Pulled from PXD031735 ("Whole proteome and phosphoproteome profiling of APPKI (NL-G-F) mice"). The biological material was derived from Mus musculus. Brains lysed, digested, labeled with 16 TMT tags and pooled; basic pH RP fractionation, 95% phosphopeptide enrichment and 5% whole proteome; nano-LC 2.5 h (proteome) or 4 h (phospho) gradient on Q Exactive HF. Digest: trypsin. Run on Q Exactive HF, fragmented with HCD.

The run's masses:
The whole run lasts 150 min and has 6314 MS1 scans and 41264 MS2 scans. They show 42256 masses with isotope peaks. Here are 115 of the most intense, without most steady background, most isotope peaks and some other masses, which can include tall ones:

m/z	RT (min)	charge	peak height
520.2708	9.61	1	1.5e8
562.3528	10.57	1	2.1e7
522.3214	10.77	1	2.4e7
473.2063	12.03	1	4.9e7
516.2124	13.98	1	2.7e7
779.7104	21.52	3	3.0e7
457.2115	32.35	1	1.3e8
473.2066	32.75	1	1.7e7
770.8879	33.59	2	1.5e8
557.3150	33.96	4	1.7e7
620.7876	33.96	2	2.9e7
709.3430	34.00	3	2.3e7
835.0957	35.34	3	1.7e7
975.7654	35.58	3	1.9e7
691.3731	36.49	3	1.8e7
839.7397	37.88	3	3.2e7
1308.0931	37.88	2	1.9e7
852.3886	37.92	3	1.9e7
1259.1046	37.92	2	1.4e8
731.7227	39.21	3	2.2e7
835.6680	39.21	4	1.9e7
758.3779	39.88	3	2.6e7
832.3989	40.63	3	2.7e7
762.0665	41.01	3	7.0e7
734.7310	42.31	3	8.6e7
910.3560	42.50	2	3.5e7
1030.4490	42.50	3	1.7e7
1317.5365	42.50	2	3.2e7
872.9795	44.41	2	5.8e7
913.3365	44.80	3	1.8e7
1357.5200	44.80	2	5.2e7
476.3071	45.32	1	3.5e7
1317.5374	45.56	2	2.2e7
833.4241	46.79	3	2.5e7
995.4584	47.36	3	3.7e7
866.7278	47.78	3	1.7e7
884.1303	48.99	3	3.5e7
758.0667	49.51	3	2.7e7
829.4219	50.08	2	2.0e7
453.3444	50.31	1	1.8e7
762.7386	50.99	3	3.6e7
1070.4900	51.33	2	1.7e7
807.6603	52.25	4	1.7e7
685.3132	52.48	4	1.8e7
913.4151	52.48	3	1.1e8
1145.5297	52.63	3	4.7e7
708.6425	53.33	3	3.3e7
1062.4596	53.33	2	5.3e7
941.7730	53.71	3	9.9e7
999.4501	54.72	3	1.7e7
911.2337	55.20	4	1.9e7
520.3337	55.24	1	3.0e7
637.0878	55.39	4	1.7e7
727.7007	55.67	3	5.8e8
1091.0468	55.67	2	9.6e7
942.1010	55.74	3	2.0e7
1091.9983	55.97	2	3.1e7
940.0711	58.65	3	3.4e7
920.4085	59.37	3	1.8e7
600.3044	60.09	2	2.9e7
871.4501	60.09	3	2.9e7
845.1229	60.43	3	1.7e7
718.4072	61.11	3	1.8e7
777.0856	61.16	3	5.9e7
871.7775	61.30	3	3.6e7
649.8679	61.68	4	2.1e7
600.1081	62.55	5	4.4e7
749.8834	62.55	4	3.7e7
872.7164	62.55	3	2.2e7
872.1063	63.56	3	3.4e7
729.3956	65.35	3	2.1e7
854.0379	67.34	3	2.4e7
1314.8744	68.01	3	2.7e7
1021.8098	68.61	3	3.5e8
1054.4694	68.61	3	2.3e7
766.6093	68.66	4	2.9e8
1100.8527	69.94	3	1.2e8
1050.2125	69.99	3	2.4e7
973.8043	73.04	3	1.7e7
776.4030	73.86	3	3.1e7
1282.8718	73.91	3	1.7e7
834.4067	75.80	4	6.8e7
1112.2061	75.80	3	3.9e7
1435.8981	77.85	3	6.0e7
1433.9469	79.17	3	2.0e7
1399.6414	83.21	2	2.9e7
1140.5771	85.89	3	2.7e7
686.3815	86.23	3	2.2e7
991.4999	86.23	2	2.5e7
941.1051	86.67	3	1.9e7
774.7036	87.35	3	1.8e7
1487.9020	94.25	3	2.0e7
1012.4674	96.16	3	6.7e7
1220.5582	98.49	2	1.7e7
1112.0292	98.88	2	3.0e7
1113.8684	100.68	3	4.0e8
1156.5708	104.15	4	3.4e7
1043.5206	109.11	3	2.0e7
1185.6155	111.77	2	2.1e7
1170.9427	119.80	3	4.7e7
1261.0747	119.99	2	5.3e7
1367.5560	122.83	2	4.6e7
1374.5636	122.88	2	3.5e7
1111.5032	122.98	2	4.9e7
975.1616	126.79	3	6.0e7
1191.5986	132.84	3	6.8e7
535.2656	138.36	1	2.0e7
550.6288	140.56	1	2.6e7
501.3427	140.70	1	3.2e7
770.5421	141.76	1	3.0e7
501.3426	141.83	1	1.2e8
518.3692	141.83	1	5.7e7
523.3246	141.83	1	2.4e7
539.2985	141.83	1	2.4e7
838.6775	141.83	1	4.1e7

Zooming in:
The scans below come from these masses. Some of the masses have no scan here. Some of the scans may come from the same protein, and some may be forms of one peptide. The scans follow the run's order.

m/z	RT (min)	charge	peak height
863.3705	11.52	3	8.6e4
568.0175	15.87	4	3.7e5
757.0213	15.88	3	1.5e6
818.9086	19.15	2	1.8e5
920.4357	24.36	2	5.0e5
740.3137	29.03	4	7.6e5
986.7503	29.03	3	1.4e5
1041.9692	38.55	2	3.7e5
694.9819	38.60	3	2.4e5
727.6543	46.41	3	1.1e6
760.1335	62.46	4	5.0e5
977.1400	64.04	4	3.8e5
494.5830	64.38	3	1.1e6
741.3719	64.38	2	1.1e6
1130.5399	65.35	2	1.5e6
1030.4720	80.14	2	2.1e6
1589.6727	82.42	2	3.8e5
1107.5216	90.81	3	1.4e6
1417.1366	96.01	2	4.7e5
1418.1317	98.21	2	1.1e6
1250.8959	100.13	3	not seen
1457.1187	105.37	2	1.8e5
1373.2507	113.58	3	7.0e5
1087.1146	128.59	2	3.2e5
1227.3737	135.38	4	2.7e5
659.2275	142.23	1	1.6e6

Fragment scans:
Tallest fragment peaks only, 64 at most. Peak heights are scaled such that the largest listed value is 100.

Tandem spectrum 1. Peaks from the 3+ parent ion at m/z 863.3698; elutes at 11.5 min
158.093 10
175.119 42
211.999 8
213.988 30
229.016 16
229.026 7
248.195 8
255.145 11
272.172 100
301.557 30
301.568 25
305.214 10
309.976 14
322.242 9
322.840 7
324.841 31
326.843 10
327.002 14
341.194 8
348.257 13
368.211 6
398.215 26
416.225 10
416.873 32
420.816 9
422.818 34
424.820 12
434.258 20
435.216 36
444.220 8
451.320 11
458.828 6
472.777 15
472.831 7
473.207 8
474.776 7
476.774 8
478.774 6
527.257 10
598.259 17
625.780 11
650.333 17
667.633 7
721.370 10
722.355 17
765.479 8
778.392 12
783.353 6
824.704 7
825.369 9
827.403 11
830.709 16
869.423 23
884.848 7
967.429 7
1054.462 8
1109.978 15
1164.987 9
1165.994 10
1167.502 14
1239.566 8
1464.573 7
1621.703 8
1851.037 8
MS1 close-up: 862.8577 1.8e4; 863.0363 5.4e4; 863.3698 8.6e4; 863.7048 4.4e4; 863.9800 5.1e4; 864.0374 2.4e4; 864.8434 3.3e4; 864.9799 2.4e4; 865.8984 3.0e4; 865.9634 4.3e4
Putative peptide: (tmtpro)-ESEAGTGSSEHEDGEREGS(ph)PR selected as M+1 - 98%
Source protein: DmX-like protein 2 (Dmxl2, Q8BPN8)
Peak labels:
- 158.09: y1-NH3
- 175.12: y1
- 255.15: y2-NH3
- 272.17: y2
- 305.21: tag ion
- 341.19: y3-H3PO4
- 398.22: y4-H3PO4
- 434.26: b1
- 435.22: y8-H3PO4²⁺
- 527.26: y5-H3PO4
- 625.78: y11-H3PO4²⁺
- 650.33: b3
- 721.37: b4
- 778.39: b5
- 869.42: y8-H3PO4
- 1239.57: b10

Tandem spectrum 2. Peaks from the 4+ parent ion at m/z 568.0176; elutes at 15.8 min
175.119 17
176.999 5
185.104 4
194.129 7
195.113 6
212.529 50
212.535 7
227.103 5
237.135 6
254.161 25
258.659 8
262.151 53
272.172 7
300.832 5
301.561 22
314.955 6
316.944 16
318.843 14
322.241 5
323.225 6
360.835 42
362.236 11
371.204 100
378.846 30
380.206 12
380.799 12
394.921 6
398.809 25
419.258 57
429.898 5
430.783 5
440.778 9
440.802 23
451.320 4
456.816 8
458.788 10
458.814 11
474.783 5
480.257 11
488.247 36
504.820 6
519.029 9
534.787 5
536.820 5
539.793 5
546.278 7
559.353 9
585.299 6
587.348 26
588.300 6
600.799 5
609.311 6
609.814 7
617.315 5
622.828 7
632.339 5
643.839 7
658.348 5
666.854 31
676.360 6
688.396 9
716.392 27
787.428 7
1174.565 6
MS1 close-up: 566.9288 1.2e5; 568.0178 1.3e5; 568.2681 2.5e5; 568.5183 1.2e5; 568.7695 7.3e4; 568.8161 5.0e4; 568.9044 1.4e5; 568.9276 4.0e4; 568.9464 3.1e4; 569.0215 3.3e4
Putative peptide: (tmtpro)-GGPAEAPS(ph)PRGS(ph)PRPESR - 99%
Source protein: Transmembrane protein 245 (Tmem245, B1AZA5)
Peak labels:
- 175.12: y1
- 262.15: y2
- 362.24: b1
- 371.20: y6²⁺
- 419.26: b2
- 480.26: internal-PRPE
- 488.25: y4
- 559.35: a4
- 587.35: b4
- 632.34: b11-H3PO4²⁺
- 688.40: a5
- 716.39: b5
- 787.43: b6

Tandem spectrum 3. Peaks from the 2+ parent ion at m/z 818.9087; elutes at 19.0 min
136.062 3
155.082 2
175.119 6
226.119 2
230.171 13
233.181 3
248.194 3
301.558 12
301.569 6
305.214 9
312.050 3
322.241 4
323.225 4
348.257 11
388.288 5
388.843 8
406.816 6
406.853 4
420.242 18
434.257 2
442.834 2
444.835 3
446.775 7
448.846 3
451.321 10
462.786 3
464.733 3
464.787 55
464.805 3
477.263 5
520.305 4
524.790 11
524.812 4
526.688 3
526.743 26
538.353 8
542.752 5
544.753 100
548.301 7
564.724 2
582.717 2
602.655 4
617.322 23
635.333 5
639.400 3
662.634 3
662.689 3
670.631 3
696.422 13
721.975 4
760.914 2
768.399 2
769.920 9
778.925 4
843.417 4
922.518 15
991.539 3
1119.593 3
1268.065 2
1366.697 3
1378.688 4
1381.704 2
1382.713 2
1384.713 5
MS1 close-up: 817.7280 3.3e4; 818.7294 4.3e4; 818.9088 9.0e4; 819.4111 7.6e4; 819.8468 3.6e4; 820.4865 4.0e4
Putative peptide: (tmtpro)-DGAS(ph)PEGTSK(tmtpro) - 99%
Source protein: Adhesion G protein-coupled receptor L3 (Adgrl3, Q80TS3)
Peak labels:
- 305.21: tag ion
- 420.24: b1
- 451.32: y1
- 477.26: b2
- 520.31: a3
- 538.35: y2
- 548.30: b3
- 617.32: b4-H3PO4
- 639.40: y3
- 696.42: y4
- 769.92: parent-H3PO4²⁺
- 843.42: b6-H3PO4
- 922.52: y6
- 991.54: y7-H3PO4
- 1119.59: y9-H3PO4

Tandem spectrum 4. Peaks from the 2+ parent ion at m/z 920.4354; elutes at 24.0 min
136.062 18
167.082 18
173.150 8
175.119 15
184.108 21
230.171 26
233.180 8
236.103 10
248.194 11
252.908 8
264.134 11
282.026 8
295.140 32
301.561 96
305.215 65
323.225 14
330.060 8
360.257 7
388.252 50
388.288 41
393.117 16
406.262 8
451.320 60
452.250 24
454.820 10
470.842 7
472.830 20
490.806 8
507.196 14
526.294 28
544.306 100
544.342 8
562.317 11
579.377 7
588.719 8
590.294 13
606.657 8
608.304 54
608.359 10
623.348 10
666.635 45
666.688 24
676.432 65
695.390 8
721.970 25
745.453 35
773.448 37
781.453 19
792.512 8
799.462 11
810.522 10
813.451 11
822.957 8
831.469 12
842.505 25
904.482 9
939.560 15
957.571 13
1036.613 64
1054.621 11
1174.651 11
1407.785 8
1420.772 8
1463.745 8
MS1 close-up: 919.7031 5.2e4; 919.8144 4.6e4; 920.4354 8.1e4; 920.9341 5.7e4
Putative peptide: (tmtpro)-M(ox)SS(ph)PPPS(ph)PQK(tmtpro) - 80%; else (tmtpro)-M(ox)S(ph)SPPPS(ph)PQK(tmtpro) - 15%
Source protein: Fibronectin type-III domain-containing protein 3A (Fndc3a, Q8BX90)
Peak labels for the first candidate:
- 305.22: tag ion
- 393.12: internal-S(ph)PQ
- 451.32: y1
- 452.25: b1
- 579.38: y2
- 608.30: b3-H3PO4
- 676.43: y3
- 745.45: y4-H3PO4
- 842.51: y5-H3PO4
- 939.56: y6-H3PO4
- 1036.61: y7-H3PO4

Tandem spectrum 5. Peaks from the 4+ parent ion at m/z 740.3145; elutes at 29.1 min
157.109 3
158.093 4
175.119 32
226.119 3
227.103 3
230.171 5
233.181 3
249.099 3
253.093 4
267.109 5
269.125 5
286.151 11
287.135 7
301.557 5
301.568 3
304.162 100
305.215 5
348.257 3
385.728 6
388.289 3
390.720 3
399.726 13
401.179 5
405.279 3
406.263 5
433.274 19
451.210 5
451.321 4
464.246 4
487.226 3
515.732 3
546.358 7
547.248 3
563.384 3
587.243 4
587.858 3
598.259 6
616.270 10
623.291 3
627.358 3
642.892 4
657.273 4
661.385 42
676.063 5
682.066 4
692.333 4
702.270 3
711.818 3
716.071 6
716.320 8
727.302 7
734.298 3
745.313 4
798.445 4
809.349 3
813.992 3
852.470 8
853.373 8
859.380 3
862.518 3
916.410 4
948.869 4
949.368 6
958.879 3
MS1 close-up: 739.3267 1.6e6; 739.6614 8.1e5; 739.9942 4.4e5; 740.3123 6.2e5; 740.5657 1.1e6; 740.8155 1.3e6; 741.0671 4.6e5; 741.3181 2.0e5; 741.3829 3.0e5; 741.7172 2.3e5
Putative peptide: (tmtpro)-QLDHESDDADREDEERS(ph)QDER - 98%
Source protein: DmX-like protein 2 (Dmxl2, Q8BPN8)
Peak labels:
- 157.11: y1-H2O
- 158.09: y1-NH3
- 175.12: y1
- 249.10: internal-HE-H2O
- 253.09: internal-DH
- 267.11: internal-HE
- 286.15: y2-H2O
- 287.14: y2-NH3
- 304.16: y2
- 305.22: tag ion
- 390.72: b4-H2O²⁺
- 399.73: b4²⁺
- 401.18: y3-H2O
- 405.28: a1
- 433.27: b1
- 451.21: y7-H3PO4²⁺
- 464.25: b5²⁺
- 515.73: y8-H3PO4²⁺
- 546.36: b2
- 547.25: y4
- 616.27: y5-H3PO4
- 661.39: b3
- 798.45: b4

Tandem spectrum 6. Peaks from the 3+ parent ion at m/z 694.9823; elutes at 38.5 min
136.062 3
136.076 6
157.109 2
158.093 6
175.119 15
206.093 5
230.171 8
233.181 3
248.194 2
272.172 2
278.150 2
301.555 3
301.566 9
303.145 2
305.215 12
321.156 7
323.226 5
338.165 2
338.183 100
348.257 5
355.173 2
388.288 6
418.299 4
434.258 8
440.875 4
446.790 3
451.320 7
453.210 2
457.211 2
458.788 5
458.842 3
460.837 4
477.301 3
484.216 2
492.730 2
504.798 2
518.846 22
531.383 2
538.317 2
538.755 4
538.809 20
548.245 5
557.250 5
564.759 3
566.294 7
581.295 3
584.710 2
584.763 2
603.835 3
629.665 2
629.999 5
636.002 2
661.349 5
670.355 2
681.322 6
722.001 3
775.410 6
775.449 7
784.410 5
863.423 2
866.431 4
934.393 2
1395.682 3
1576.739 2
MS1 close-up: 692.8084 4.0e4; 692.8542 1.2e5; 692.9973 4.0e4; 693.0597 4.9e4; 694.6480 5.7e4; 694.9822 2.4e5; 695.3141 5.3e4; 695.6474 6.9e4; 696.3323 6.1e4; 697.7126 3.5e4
Putative peptide: (tmtpro)-ESK(tmtpro)S(ph)S(ph)DDIDYR - 85%; else (tmtpro)-ES(ph)K(tmtpro)SS(ph)DDIDYR - 10%
Source protein: DmX-like protein 2 (Dmxl2, Q8BPN8)
Peak labels for the first candidate:
- 136.08: imm Y
- 157.11: y1-H2O
- 158.09: y1-NH3
- 175.12: y1
- 305.22: tag ion
- 321.16: y2-NH3
- 338.18: y2
- 434.26: b1
- 453.21: y3
- 477.30: b3²⁺
- 566.29: y4
- 681.32: y5

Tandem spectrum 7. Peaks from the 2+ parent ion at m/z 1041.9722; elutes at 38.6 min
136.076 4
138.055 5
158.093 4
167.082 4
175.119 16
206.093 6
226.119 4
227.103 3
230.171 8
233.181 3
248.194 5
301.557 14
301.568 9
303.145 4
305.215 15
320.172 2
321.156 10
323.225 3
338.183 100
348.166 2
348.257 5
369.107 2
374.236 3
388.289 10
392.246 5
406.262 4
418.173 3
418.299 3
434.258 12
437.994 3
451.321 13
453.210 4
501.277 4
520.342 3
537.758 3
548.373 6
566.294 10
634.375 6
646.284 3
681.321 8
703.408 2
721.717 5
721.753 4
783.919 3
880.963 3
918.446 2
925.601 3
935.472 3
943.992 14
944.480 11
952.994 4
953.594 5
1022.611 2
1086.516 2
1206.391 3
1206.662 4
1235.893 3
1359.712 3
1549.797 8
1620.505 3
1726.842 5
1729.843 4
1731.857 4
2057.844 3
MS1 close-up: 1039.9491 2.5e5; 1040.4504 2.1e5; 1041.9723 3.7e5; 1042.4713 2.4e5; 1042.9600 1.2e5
Same neutral mass as scan 6, in a different charge state and at about the same time. Shared peaks include that scan's b1, y1, y2, y3, y4 and y5.
Putative peptide: (tmtpro)-ESK(tmtpro)S(ph)S(ph)DDIDYR - 95%
Source protein: DmX-like protein 2 (Dmxl2, Q8BPN8)
Peak labels:
- 136.08: imm Y
- 158.09: y1-NH3
- 175.12: y1
- 305.22: tag ion
- 320.17: y2-H2O
- 321.16: y2-NH3
- 338.18: y2
- 406.26: a1
- 434.26: b1
- 453.21: y3
- 520.34: internal-SK(tmtpro)
- 566.29: y4
- 681.32: y5
- 925.60: a3
- 953.59: b3
- 1022.61: b4-H3PO4

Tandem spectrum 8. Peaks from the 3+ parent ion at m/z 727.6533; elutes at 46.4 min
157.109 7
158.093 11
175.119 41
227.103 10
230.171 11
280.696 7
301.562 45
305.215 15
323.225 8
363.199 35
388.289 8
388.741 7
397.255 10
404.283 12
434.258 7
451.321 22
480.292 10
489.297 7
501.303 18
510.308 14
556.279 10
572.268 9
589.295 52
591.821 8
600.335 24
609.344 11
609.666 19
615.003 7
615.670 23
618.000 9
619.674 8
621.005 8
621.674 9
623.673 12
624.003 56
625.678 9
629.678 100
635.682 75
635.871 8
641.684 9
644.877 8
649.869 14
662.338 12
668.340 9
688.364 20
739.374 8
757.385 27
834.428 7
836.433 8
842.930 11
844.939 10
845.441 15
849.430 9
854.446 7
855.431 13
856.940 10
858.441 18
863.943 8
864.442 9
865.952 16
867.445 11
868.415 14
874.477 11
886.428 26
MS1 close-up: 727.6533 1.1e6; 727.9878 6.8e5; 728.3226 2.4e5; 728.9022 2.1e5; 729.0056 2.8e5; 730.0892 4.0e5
Putative peptide: (tmtpro)-VRFS(ph)S(ph)RES(ph)VPETSR - 95%
Source protein: Solute carrier family 12 member 6 (Slc12a6, Q924N4)
Peak labels:
- 157.11: y1-H2O
- 158.09: y1-NH3
- 175.12: y1
- 280.70: b2²⁺
- 305.22: tag ion
- 363.20: y3
- 388.74: b4-H3PO4²⁺
- 404.28: b1
- 572.27: y5-NH3
- 589.30: y5
- 688.36: y6
- 757.39: y7-H3PO4
- 886.43: y8-H3PO4

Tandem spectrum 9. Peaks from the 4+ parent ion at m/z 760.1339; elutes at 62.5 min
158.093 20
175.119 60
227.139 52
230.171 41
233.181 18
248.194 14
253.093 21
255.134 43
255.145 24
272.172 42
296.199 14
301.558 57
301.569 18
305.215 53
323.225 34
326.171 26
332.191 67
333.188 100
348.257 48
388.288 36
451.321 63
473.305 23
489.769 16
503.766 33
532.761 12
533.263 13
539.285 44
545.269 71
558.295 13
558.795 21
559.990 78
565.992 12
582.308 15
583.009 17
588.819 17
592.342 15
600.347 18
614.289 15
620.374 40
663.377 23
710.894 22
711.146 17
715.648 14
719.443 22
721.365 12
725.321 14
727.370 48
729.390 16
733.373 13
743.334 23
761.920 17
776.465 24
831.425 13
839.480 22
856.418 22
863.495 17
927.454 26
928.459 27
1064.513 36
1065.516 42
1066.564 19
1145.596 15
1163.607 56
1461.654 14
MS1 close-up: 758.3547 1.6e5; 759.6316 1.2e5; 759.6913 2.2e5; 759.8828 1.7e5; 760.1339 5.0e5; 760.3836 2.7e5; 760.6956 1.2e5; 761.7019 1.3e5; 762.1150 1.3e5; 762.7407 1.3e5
Putative peptide: (tmtpro)-RSDSQQAVK(tmtpro)S(ph)PPLLES(ph)PDASR selected as M+1 - 99%
Source protein: Sorting nexin-17 (Snx17, Q8BVL3)
Peak labels:
- 158.09: y1-NH3
- 175.12: y1
- 305.22: tag ion
- 332.19: b3²⁺
- 333.19: y3
- 503.77: b6²⁺
- 539.29: b7²⁺
- 545.27: y5
- 582.31: y11-H3PO4²⁺
- 588.82: b8²⁺
- 614.29: y6-H3PO4
- 663.38: b3
- 743.33: y7-H3PO4
- 831.43: b16³⁺
- 839.48: b10-H3PO4²⁺
- 856.42: y8-H3PO4
- 1066.56: y10-H3PO4
- 1163.61: y11-H3PO4

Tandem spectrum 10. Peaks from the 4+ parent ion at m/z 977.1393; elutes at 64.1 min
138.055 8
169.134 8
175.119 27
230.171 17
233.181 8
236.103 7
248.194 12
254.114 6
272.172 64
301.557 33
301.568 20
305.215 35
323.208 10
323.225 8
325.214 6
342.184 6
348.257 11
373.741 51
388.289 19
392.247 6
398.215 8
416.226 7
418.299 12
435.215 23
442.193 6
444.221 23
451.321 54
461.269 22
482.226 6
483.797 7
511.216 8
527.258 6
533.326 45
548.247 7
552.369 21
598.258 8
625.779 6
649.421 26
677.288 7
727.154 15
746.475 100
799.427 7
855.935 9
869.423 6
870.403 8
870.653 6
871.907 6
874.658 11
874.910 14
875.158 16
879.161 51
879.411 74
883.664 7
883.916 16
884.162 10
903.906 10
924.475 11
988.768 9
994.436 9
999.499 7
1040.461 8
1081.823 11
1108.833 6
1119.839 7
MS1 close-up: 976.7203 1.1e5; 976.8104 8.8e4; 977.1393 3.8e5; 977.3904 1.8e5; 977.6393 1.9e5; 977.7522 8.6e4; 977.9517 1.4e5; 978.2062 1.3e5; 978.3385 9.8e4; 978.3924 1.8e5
Putative peptide: (tmtpro)-LDHELS(ph)LDRESEAGTGS(ph)S(ph)EHEDGEREGS(ph)PR - 25%; else (tmtpro)-LDHELS(ph)LDRESEAGT(ph)GSS(ph)EHEDGEREGS(ph)PR - 15%; else (tmtpro)-LDHELS(ph)LDRESEAGT(ph)GS(ph)SEHEDGEREGS(ph)PR - 15%; else (tmtpro)-LDHELS(ph)LDRES(ph)EAGTGSS(ph)EHEDGEREGS(ph)PR - 5%
Source protein: DmX-like protein 2 (Dmxl2, Q8BPN8), if the peptide is right
Peak labels for the first candidate:
- 175.12: y1
- 272.17: y2
- 305.22: tag ion
- 342.18: y6-H3PO4²⁺
- 398.22: y4-H3PO4
- 418.30: b1
- 435.22: y8-H3PO4²⁺
- 527.26: y5-H3PO4
- 533.33: b2
- 625.78: y11-H3PO4²⁺
- 799.43: b4
- 855.94: b12-H3PO4²⁺
- 869.42: y8-H3PO4

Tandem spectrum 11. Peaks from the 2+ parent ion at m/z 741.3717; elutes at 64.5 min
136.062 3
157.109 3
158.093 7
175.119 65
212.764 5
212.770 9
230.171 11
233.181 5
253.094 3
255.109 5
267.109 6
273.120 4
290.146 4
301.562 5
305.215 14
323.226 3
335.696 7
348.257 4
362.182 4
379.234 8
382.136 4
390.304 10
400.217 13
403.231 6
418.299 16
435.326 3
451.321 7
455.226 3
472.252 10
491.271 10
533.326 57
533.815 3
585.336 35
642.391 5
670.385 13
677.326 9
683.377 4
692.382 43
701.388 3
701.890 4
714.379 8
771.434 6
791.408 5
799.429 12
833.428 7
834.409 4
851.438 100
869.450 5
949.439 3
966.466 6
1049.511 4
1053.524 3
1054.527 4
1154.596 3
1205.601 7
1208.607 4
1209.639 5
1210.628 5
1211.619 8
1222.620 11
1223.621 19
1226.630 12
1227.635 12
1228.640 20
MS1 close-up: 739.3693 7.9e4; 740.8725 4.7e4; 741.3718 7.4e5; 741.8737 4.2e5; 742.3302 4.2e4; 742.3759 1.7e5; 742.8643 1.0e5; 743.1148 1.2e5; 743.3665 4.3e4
Putative peptide: (tmtpro)-LDHELS(ph)LDR - 99%
Source protein: DmX-like protein 2 (Dmxl2, Q8BPN8)
Peak labels:
- 157.11: y1-H2O
- 158.09: y1-NH3
- 175.12: y1
- 253.09: internal-DH
- 267.11: internal-HE
- 273.12: y2-NH3
- 290.15: y2
- 305.22: tag ion
- 382.14: internal-DHE
- 390.30: a1
- 400.22: b4²⁺
- 403.23: y3
- 418.30: b1
- 472.25: y4-H3PO4
- 491.27: b6-H3PO4²⁺
- 533.33: b2
- 585.34: y5-H3PO4
- 642.39: a3
- 670.39: b3
- 692.38: parent-H3PO4²⁺
- 714.38: y6-H3PO4
- 771.43: a4
- 799.43: b4
- 851.44: y7-H3PO4
- 966.47: y8-H3PO4
- 1209.64: b8-H3PO4

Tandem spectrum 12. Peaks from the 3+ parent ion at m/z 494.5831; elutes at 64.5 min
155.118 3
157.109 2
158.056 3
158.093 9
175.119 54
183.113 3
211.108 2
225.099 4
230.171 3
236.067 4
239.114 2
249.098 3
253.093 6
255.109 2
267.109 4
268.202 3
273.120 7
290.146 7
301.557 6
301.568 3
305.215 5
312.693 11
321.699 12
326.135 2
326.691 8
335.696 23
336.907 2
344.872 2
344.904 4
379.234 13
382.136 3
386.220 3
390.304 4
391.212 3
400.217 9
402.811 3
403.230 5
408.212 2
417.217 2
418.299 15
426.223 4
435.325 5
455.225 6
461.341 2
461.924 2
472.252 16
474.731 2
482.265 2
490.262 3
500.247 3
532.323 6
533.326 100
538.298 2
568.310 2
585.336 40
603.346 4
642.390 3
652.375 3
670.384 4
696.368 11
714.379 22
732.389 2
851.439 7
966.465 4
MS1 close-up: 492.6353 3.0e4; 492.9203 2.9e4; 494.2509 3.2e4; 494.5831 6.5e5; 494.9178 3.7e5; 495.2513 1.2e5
The same neutral mass as scan 11, at another charge and at about the same time. Shared peaks include scan 11's b1, b2, b3, b4²⁺, y1, y2 and y3.
Putative peptide: (tmtpro)-LDHELS(ph)LDR - 99%
Source protein: DmX-like protein 2 (Dmxl2, Q8BPN8)
Peak labels:
- 157.11: y1-H2O
- 158.09: y1-NH3
- 175.12: y1
- 225.10: internal-DH-CO
- 239.11: internal-HE-CO
- 249.10: internal-HE-H2O
- 253.09: internal-DH
- 267.11: internal-HE
- 273.12: y2-NH3
- 290.15: y2
- 305.22: tag ion
- 326.69: b3-H2O²⁺
- 335.70: b3²⁺
- 382.14: internal-DHE
- 390.30: a1
- 391.21: b4-H2O²⁺
- 400.22: b4²⁺
- 403.23: y3
- 418.30: b1
- 426.22: y7-H3PO4²⁺
- 461.92: parent-H3PO4³⁺
- 472.25: y4-H3PO4
- 533.33: b2
- 585.34: y5-H3PO4
- 642.39: a3
- 652.38: b3-H2O
- 670.38: b3
- 714.38: y6-H3PO4
- 851.44: y7-H3PO4
- 966.47: y8-H3PO4

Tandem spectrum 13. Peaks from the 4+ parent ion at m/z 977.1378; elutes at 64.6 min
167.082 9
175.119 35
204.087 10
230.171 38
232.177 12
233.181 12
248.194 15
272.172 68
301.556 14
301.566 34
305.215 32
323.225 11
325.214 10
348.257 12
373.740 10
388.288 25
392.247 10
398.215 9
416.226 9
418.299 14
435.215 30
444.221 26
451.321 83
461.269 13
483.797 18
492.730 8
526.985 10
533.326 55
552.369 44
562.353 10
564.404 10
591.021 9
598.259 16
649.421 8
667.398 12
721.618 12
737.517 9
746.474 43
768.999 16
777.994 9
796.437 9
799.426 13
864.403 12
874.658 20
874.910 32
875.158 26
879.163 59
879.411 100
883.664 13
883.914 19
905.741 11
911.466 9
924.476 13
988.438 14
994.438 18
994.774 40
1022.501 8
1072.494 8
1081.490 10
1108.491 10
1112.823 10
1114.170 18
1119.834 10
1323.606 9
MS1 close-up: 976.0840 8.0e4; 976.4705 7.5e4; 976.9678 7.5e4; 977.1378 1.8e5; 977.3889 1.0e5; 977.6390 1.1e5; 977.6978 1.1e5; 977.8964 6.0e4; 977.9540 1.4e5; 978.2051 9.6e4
Putative peptide: (tmtpro)-LDHELS(ph)LDRESEAGTGS(ph)S(ph)EHEDGEREGS(ph)PR - 15%; else (tmtpro)-LDHELS(ph)LDRES(ph)EAGTGSS(ph)EHEDGEREGS(ph)PR - 15%; else (tmtpro)-LDHELS(ph)LDRES(ph)EAGTGS(ph)SEHEDGEREGS(ph)PR - 15%; else (tmtpro)-LDHELS(ph)LDRESEAGT(ph)GSS(ph)EHEDGEREGS(ph)PR - 10%
Source protein: DmX-like protein 2 (Dmxl2, Q8BPN8), if the peptide is right
Peak labels for the first candidate:
- 175.12: y1
- 272.17: y2
- 305.22: tag ion
- 398.22: y4-H3PO4
- 418.30: b1
- 435.22: y8-H3PO4²⁺
- 492.73: y9-H3PO4²⁺
- 533.33: b2
- 799.43: b4

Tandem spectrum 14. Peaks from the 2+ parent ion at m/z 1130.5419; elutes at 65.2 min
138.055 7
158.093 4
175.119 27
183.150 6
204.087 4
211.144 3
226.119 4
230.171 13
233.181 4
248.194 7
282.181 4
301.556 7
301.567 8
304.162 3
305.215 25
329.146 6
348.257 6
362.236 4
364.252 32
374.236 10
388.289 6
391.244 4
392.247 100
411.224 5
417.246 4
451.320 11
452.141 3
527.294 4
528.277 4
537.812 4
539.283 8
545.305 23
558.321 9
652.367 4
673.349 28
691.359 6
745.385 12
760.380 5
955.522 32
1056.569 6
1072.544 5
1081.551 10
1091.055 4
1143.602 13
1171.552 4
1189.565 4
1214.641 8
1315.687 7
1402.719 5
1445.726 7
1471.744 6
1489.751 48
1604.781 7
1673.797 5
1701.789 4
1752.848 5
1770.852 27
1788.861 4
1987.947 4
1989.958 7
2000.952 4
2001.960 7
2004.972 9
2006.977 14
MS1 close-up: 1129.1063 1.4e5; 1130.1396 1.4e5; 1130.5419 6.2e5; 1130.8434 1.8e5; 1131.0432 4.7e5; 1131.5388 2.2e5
Putative peptide: (tmtpro)-SPS(ph)DSSTASTPIAEQIER - 75%; else (tmtpro)-SPSDS(ph)STASTPIAEQIER - 20%; else (tmtpro)-S(ph)PSDSSTASTPIAEQIER - 5%
Source protein: Drebrin (Dbn1, Q9QXS6)
Peak labels for the first candidate:
- 158.09: y1-NH3
- 175.12: y1
- 183.15: internal-PI-CO
- 211.14: internal-PI
- 282.18: internal-PIA
- 304.16: y2
- 305.22: tag ion
- 329.15: internal-AEQ
- 364.25: a1
- 392.25: b1
- 411.22: internal-PIAE
- 417.25: y3
- 527.29: y4-H2O
- 528.28: y4-NH3
- 539.28: internal-PIAEQ
- 545.31: y4
- 558.32: b3-H3PO4
- 652.37: internal-PIAEQI
- 673.35: b4-H3PO4
- 745.39: y6
- 760.38: b5-H3PO4
- 955.52: y8
- 1056.57: y9
- 1081.55: parent-H3PO4²⁺
- 1143.60: y10
- 1214.64: y11
- 1315.69: y12
- 1402.72: y13
- 1471.74: y14-H2O
- 1489.75: y14
- 1604.78: y15
- 1673.80: y16-H3PO4
- 1770.85: y17-H3PO4

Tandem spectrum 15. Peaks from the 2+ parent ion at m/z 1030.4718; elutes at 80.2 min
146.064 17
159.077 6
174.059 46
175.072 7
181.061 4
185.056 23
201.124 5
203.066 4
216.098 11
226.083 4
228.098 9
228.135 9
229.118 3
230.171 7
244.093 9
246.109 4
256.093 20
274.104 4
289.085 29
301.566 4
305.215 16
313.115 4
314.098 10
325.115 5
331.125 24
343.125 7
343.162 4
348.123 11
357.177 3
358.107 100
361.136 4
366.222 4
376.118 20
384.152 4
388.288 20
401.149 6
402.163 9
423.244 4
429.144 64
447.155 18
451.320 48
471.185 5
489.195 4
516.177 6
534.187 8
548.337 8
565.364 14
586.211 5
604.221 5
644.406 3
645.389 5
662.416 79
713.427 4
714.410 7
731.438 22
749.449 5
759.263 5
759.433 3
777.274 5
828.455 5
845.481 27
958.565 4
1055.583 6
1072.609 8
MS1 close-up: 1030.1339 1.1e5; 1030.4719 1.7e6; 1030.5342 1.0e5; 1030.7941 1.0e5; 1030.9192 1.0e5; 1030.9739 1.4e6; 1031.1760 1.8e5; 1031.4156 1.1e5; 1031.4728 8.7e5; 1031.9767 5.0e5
Putative peptide: (ac)-MDSASQDINLNS(ph)PNK(tmtpro) - 99%
Source protein: Tumor protein D54 (Tpd52l2, Q9CYZ2)
Peak labels:
- 146.06: a1
- 159.08: internal-SA
- 174.06: b1
- 175.07: internal-DS-CO
- 185.06: internal-DS-H2O
- 201.12: internal-DI-CO
- 203.07: internal-DS
- 216.10: internal-SQ
- 228.10: internal-SAS-H2O
- 228.14: internal-IN
- 229.12: internal-DI
- 244.09: internal-QD
- 246.11: internal-SAS
- 256.09: internal-DSA-H2O
- 274.10: internal-DSA
- 289.09: b2
- 305.22: tag ion
- 313.12: internal-SQD-H2O
- 331.13: internal-SQD
- 343.16: internal-DIN
- 348.12: a3
- 357.18: internal-QDI
- 358.11: b3-H2O
- 361.14: internal-DSAS
- 376.12: b3
- 402.16: internal-ASQD
- 429.14: b4-H2O
- 447.16: b4
- 451.32: y1
- 516.18: b5-H2O
- 534.19: b5
- 548.34: y2-NH3
- 565.36: y2
- 644.41: y3-H2O
- 645.39: y3-NH3
- 662.42: y3
- 731.44: y4-H3PO4
- 759.26: b7-H2O
- 777.27: b7
- 845.48: y5-H3PO4
- 958.57: y6-H3PO4
- 1072.61: y7-H3PO4

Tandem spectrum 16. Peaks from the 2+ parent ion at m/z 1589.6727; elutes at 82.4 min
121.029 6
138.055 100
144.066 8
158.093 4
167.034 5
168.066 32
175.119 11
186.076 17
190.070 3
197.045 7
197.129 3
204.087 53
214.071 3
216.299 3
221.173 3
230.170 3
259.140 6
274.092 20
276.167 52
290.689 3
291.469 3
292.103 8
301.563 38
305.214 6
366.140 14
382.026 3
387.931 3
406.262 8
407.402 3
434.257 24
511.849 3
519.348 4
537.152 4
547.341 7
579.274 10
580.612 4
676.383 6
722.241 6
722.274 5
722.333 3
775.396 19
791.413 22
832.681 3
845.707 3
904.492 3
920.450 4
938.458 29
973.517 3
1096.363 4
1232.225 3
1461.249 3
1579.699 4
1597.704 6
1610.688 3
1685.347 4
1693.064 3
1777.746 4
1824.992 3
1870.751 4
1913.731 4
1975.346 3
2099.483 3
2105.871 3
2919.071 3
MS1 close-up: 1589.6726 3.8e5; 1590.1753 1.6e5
Putative peptide: (tmtpro)-EIEDLS(ph)QSQS(ph)PESETDYPVSTDTR selected as M+1 - 30%; else (tmtpro)-EIEDLSQS(ph)QS(ph)PESETDYPVSTDTR selected as M+1 - 10%; else (tmtpro)-EIEDLS(ph)QSQSPESET(ph)DYPVSTDTR selected as M+1 - 10%; else (tmtpro)-EIEDLS(ph)QS(ph)QSPESETDYPVSTDTR selected as M+1 - 10%
Source protein: Neurobeachin (Nbea, Q9EPN1), if the peptide is right
Peak labels for the first candidate:
- 158.09: y1-NH3
- 175.12: y1
- 259.14: y2-NH3
- 276.17: y2
- 305.21: tag ion
- 406.26: a1
- 434.26: b1
- 519.35: a2
- 547.34: b2
- 579.27: y5
- 676.38: b3
- 775.40: y7
- 791.41: b4
- 904.49: b5
- 920.45: y8-H2O
- 938.46: y8
- 973.52: b6-H3PO4

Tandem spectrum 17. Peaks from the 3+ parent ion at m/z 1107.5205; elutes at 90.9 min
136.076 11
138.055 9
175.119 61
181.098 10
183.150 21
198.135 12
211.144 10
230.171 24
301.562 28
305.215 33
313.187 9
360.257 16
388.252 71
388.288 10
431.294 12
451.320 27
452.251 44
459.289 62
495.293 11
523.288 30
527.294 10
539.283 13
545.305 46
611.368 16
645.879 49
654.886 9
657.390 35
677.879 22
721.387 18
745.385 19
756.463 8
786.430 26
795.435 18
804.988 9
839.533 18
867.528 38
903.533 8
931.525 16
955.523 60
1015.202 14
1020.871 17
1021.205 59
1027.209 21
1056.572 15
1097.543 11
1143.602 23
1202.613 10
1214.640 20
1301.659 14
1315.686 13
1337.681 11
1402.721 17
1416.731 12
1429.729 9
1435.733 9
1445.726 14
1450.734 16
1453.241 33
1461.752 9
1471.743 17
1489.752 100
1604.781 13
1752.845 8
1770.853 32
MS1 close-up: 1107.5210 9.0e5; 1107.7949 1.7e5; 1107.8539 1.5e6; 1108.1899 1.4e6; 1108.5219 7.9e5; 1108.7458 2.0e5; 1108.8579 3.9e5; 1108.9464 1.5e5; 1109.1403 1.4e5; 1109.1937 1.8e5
Putative peptide: (tmtpro)-M(ox)APTPIPTRS(ph)PS(ph)DSSTASTPIAEQIER - 90%; else (tmtpro)-M(ox)APTPIPT(ph)RSPS(ph)DSSTASTPIAEQIER - 5%
Source protein: Drebrin (Dbn1, Q9QXS6)
Peak labels for the first candidate:
- 175.12: y1
- 183.15: internal-PI-CO
- 211.14: internal-PI
- 305.22: tag ion
- 452.25: b1
- 459.29: b2-CH4SO
- 495.29: a2
- 523.29: b2
- 527.29: y4-H2O
- 539.28: internal-PIAEQ
- 545.31: y4
- 657.39: b4-CH4SO
- 677.88: b10-H3PO4²⁺
- 721.39: b4
- 745.39: y6
- 867.53: b6-CH4SO
- 903.53: a6
- 931.53: b6
- 955.52: y8
- 1056.57: y9
- 1143.60: y10
- 1214.64: y11
- 1315.69: y12
- 1402.72: y13
- 1471.74: y14-H2O
- 1489.75: y14
- 1604.78: y15
- 1770.85: y17-H3PO4

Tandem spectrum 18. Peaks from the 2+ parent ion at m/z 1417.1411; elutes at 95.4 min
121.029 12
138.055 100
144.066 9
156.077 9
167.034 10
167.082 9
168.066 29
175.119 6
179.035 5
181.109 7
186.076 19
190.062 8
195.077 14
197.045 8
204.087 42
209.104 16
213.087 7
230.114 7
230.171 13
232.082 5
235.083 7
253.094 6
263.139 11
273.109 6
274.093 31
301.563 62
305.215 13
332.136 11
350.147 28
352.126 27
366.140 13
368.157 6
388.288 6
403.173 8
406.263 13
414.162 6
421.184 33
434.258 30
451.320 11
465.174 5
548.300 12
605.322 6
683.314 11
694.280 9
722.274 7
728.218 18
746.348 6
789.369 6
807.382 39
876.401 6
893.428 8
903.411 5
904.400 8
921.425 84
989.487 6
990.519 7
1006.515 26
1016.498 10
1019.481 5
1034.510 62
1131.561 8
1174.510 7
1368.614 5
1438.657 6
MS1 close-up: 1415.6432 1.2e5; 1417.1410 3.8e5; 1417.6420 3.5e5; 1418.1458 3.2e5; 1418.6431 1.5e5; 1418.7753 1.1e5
Putative peptide: (tmtpro)-ENGSDNLPPS(ph)PGSGDQTLPDHAPF - 90%
Source protein: Tumor protein D54 (Tpd52l2, Q9CYZ2)
Peak labels:
- 263.14: y2
- 305.22: tag ion
- 350.15: internal-PDH
- 406.26: a1
- 414.16: internal-PGSGD
- 421.18: internal-PDHA
- 434.26: b1
- 548.30: b2
- 605.32: b3
- 683.31: y6
- 789.37: b5-H2O
- 807.38: b5
- 893.43: a6
- 903.41: b6-H2O
- 904.40: b6-NH3
- 921.43: b6
- 1006.52: a7
- 1016.50: b7-H2O
- 1034.51: b7
- 1131.56: b8
- 1438.66: y14

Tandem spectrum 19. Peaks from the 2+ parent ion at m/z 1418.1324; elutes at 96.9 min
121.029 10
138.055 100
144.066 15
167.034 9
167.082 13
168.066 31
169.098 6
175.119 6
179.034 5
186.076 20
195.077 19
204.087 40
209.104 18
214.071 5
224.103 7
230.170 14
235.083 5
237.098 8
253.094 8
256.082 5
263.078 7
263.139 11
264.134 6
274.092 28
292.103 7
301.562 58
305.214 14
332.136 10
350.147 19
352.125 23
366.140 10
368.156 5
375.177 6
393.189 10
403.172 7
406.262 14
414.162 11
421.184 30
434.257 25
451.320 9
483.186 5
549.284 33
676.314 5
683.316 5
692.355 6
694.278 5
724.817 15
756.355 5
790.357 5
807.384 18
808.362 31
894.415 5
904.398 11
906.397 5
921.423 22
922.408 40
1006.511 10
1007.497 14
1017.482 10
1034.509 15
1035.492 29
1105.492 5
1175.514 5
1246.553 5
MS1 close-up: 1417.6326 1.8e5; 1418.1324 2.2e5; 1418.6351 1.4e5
Putative peptide: (tmtpro)-EN(deam)GSDNLPPSPGSGDQT(ph)LPDHAPF selected as M+1 - 85%
Source protein: Tumor protein D54 (Tpd52l2, Q9CYZ2)
Peak labels:
- 263.14: y2
- 305.21: tag ion
- 350.15: internal-PDH
- 406.26: a1
- 414.16: internal-PGSGD
- 421.18: internal-PDHA
- 434.26: b1
- 549.28: b2
- 676.31: b4-NH3
- 683.32: y6
- 790.36: b5-H2O
- 808.36: b5
- 894.42: a6
- 904.40: b6-H2O
- 922.41: b6
- 1007.50: y9-H3PO4
- 1017.48: b7-H2O
- 1035.49: b7

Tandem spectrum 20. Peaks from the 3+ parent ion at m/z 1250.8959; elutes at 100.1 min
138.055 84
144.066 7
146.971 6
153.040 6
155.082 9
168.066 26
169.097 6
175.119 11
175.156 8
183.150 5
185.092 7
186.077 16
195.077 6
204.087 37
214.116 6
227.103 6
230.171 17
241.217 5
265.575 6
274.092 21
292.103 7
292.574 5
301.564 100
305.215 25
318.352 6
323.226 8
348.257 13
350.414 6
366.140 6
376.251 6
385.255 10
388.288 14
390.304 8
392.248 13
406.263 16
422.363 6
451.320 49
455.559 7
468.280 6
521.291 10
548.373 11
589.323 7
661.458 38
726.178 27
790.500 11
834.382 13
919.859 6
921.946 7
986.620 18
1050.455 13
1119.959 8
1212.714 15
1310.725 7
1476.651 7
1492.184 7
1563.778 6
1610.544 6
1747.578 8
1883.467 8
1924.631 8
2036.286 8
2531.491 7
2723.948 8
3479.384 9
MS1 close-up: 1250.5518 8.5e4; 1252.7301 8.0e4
Putative peptide: (tmtpro)-SEES(ph)DTDTS(ph)ERQDDSYIDPEPVEPLK(tmtpro) selected as M+1 - 20%; else (tmtpro)-SEES(ph)DTDTSERQDDS(ph)YIDPEPVEPLK(tmtpro) selected as M+1 - 20%; else (tmtpro)-SEES(ph)DTDTSERQDDSY(ph)IDPEPVEPLK(tmtpro) selected as M+1 - 20%; else (tmtpro)-SEES(ph)DTDT(ph)SERQDDSYIDPEPVEPLK(tmtpro) selected as M+1 - 15%
Source protein: Oxysterol-binding protein-related protein 8 (Osbpl8, B9EJ86), if the peptide is right
Peak labels for the first candidate:
- 305.22: tag ion
- 392.25: b1
- 451.32: y1
- 521.29: b2
- 661.46: y3
- 790.50: y4
- 834.38: b5-H3PO4
- 986.62: y6
- 1050.46: b7-H3PO4
- 1212.71: y8
- 1310.73: y9-NH3

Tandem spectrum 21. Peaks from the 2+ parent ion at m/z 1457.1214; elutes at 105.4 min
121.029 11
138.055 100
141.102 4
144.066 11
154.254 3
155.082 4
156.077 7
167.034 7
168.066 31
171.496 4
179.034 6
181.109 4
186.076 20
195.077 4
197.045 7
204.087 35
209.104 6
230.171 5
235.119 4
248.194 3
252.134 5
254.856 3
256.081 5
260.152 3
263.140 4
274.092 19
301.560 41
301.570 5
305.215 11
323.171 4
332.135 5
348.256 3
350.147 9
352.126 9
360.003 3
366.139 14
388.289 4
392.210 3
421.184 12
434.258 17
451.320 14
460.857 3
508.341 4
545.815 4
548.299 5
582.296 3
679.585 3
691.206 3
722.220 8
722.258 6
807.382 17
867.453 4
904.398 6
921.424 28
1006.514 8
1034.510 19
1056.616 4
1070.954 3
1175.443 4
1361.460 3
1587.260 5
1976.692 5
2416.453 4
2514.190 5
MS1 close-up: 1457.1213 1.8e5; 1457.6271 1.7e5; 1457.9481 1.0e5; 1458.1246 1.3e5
Compared with scan 18, the neutral mass is about 79.96 Da heavier. Recurring here: scan 18's b1, b2, b5, b6, b7 and y2.
Putative peptide: (tmtpro)-ENGSDNLPPS(ph)PGSGDQT(ph)LPDHAPF - 55%; else (tmtpro)-ENGSDNLPPS(ph)PGS(ph)GDQTLPDHAPF - 30%; else (tmtpro)-ENGSDNLPPSPGS(ph)GDQT(ph)LPDHAPF - 5%
Source protein: Tumor protein D54 (Tpd52l2, Q9CYZ2)
Peak labels for the first candidate:
- 263.14: y2
- 305.22: tag ion
- 434.26: b1
- 548.30: b2
- 807.38: b5
- 904.40: b6-NH3
- 921.42: b6
- 1006.51: a7
- 1034.51: b7

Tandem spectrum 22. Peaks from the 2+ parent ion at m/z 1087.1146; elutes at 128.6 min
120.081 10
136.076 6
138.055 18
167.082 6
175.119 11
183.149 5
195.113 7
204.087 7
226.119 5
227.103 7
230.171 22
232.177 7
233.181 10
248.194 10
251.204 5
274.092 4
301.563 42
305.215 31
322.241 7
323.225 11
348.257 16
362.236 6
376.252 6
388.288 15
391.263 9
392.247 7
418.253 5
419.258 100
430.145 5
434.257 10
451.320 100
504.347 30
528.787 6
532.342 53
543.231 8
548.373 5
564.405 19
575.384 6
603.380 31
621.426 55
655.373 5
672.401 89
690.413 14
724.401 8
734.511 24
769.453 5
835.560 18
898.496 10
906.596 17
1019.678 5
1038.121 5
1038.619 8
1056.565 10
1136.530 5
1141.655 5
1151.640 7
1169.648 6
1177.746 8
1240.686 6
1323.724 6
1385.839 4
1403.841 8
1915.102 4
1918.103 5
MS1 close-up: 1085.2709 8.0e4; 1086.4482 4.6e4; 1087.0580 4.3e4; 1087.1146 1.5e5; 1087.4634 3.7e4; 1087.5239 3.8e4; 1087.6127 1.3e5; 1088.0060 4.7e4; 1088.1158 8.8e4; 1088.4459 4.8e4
Putative peptide: (tmtpro)-NLAS(ph)PEGTLATLGLK(tmtpro) - 99%
Source protein: DmX-like protein 2 (Dmxl2, Q8BPN8)
Peak labels:
- 227.10: internal-PE
- 305.22: tag ion
- 391.26: a1
- 419.26: b1
- 451.32: y1
- 504.35: a2
- 532.34: b2
- 564.41: y2
- 575.38: a3
- 603.38: b3
- 621.43: y3
- 672.40: b4-H3PO4
- 734.51: y4
- 769.45: b5-H3PO4
- 835.56: y5
- 898.50: b6-H3PO4
- 906.60: y6
- 1019.68: y7
- 1038.12: parent-H3PO4²⁺
- 1038.62: parent-H3PO4²⁺ isotope
- 1056.57: b8-H3PO4
- 1136.53: b8-H2O
- 1169.65: b9-H3PO4
- 1177.75: y9
- 1240.69: b10-H3PO4
- 1385.84: y11-H2O
- 1403.84: y11

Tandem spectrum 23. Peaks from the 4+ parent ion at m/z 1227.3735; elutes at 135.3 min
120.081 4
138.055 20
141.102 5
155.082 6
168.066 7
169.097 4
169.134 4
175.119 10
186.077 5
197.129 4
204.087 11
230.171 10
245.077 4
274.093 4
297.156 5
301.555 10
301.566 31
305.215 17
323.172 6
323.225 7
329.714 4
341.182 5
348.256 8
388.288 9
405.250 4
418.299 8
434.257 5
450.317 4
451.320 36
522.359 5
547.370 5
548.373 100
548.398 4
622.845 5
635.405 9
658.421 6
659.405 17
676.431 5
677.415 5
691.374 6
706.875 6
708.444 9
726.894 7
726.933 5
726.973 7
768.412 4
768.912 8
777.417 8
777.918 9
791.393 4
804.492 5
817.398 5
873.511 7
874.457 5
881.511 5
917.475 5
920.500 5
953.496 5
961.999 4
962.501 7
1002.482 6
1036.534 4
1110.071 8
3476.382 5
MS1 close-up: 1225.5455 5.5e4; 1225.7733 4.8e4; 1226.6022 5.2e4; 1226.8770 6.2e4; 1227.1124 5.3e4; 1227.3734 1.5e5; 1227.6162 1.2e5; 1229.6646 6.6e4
Putative peptide: (tmtpro)-LRTES(ph)IEEHATPNSAPAQWPGVSSLINLLSSAQDEDQPK(tmtpro) selected as M+2 - 80%; else (tmtpro)-LRTES(ph)IEEHATPNSAPAQWPGVSSLIN(deam)LLSSAQDEDQPK(tmtpro) selected as M+1 - 5%
Source protein: DmX-like protein 2 (Dmxl2, Q8BPN8)
Peak labels for the first candidate:
- 141.10: internal-AP-CO
- 155.08: internal-PG
- 169.10: internal-AP
- 245.08: internal-DE
- 297.16: internal-PAQ
- 305.22: tag ion
- 329.71: b3-NH3²⁺
- 341.18: internal-PGVS
- 418.30: b1
- 451.32: y1
- 548.37: y2
- 622.85: b8-H3PO4²⁺
- 658.42: b3-NH3
- 659.41: y3-NH3
- 676.43: y3
- 691.37: b9-H3PO4²⁺
- 726.89: b10-H3PO4²⁺
- 777.42: b11-H3PO4²⁺
- 777.92: b11-H3PO4²⁺ isotope
- 804.49: b4
- 817.40: b11-H2O²⁺
- 873.51: b5-H3PO4
- 920.50: y5
- 962.00: b15-H3PO4²⁺
- 962.50: b15-H3PO4²⁺ isotope
- 1002.48: b15-NH3²⁺
- 1110.07: b18-H3PO4²⁺

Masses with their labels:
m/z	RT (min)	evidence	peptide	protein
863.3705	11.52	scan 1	(tmtpro)-ESEAGTGSSEHEDGEREGS(ph)PR selected as M+1	Dmxl2
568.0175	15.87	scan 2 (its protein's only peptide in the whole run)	(tmtpro)-GGPAEAPS(ph)PRGS(ph)PRPESR	Tmem245 (rests on one peptide)
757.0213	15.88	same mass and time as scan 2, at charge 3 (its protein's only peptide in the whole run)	(tmtpro)-GGPAEAPS(ph)PRGS(ph)PRPESR	Tmem245 (rests on one peptide)
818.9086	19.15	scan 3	(tmtpro)-DGAS(ph)PEGTSK(tmtpro)	Adgrl3
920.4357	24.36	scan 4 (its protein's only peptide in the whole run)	(tmtpro)-M(ox)SS(ph)PPPS(ph)PQK(tmtpro) (site uncertain)	Fndc3a (rests on one peptide)
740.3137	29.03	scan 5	(tmtpro)-QLDHESDDADREDEERS(ph)QDER	Dmxl2
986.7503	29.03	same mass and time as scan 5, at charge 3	(tmtpro)-QLDHESDDADREDEERS(ph)QDER	Dmxl2
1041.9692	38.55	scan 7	(tmtpro)-ESK(tmtpro)S(ph)S(ph)DDIDYR	Dmxl2
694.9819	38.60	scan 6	(tmtpro)-ESK(tmtpro)S(ph)S(ph)DDIDYR (site uncertain)	Dmxl2
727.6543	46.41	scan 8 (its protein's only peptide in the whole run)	(tmtpro)-VRFS(ph)S(ph)RES(ph)VPETSR	Slc12a6 (rests on one peptide)
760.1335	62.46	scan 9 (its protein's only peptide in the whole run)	(tmtpro)-RSDSQQAVK(tmtpro)S(ph)PPLLES(ph)PDASR selected as M+1	Snx17 (rests on one peptide)
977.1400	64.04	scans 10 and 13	(tmtpro)-LDHELS(ph)LDRESEAGTGS(ph)S(ph)EHEDGEREGS(ph)PR (only a guess)	Dmxl2, if the peptide is right
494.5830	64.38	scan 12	(tmtpro)-LDHELS(ph)LDR	Dmxl2
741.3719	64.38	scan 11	(tmtpro)-LDHELS(ph)LDR	Dmxl2
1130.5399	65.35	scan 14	(tmtpro)-SPS(ph)DSSTASTPIAEQIER (site uncertain)	Dbn1
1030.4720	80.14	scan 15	(ac)-MDSASQDINLNS(ph)PNK(tmtpro)	Tpd52l2
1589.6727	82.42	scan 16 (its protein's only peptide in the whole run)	(tmtpro)-EIEDLS(ph)QSQS(ph)PESETDYPVSTDTR selected as M+1 (only a guess)	Nbea, if the peptide is right (rests on one peptide)
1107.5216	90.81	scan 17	(tmtpro)-M(ox)APTPIPTRS(ph)PS(ph)DSSTASTPIAEQIER (site uncertain)	Dbn1
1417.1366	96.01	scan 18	(tmtpro)-ENGSDNLPPS(ph)PGSGDQTLPDHAPF	Tpd52l2
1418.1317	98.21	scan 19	(tmtpro)-EN(deam)GSDNLPPSPGSGDQT(ph)LPDHAPF selected as M+1	Tpd52l2
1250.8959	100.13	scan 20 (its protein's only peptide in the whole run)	(tmtpro)-SEES(ph)DTDTS(ph)ERQDDSYIDPEPVEPLK(tmtpro) selected as M+1 (only a guess)	Osbpl8, if the peptide is right (rests on one peptide)
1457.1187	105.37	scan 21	(tmtpro)-ENGSDNLPPS(ph)PGSGDQT(ph)LPDHAPF (site uncertain)	Tpd52l2
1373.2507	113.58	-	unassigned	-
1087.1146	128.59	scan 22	(tmtpro)-NLAS(ph)PEGTLATLGLK(tmtpro)	Dmxl2
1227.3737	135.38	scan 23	(tmtpro)-LRTES(ph)IEEHATPNSAPAQWPGVSSLINLLSSAQDEDQPK(tmtpro) selected as M+2 (uncertain)	Dmxl2
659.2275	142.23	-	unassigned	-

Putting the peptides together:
- Scans 1, 5, 6, 7, 11, 12, 22 and 23: 6 peptides of DmX-like protein 2 (Dmxl2, Q8BPN8). These scans cover residues 418-438, 446-475, 1853-1867, 2296-2334 and 2704-2714 of its 3032 residues. Scans 10 and 13 may belong here too.
- Scans 14 and 17: 2 peptides of Drebrin (Dbn1, Q9QXS6). These scans cover residues 376-402 of its 706 residues.
- Scans 15, 18, 19 and 21: 2 peptides of Tumor protein D54 (Tpd52l2, Q9CYZ2). These scans cover residues 1-15 and 197-220 of its 220 residues.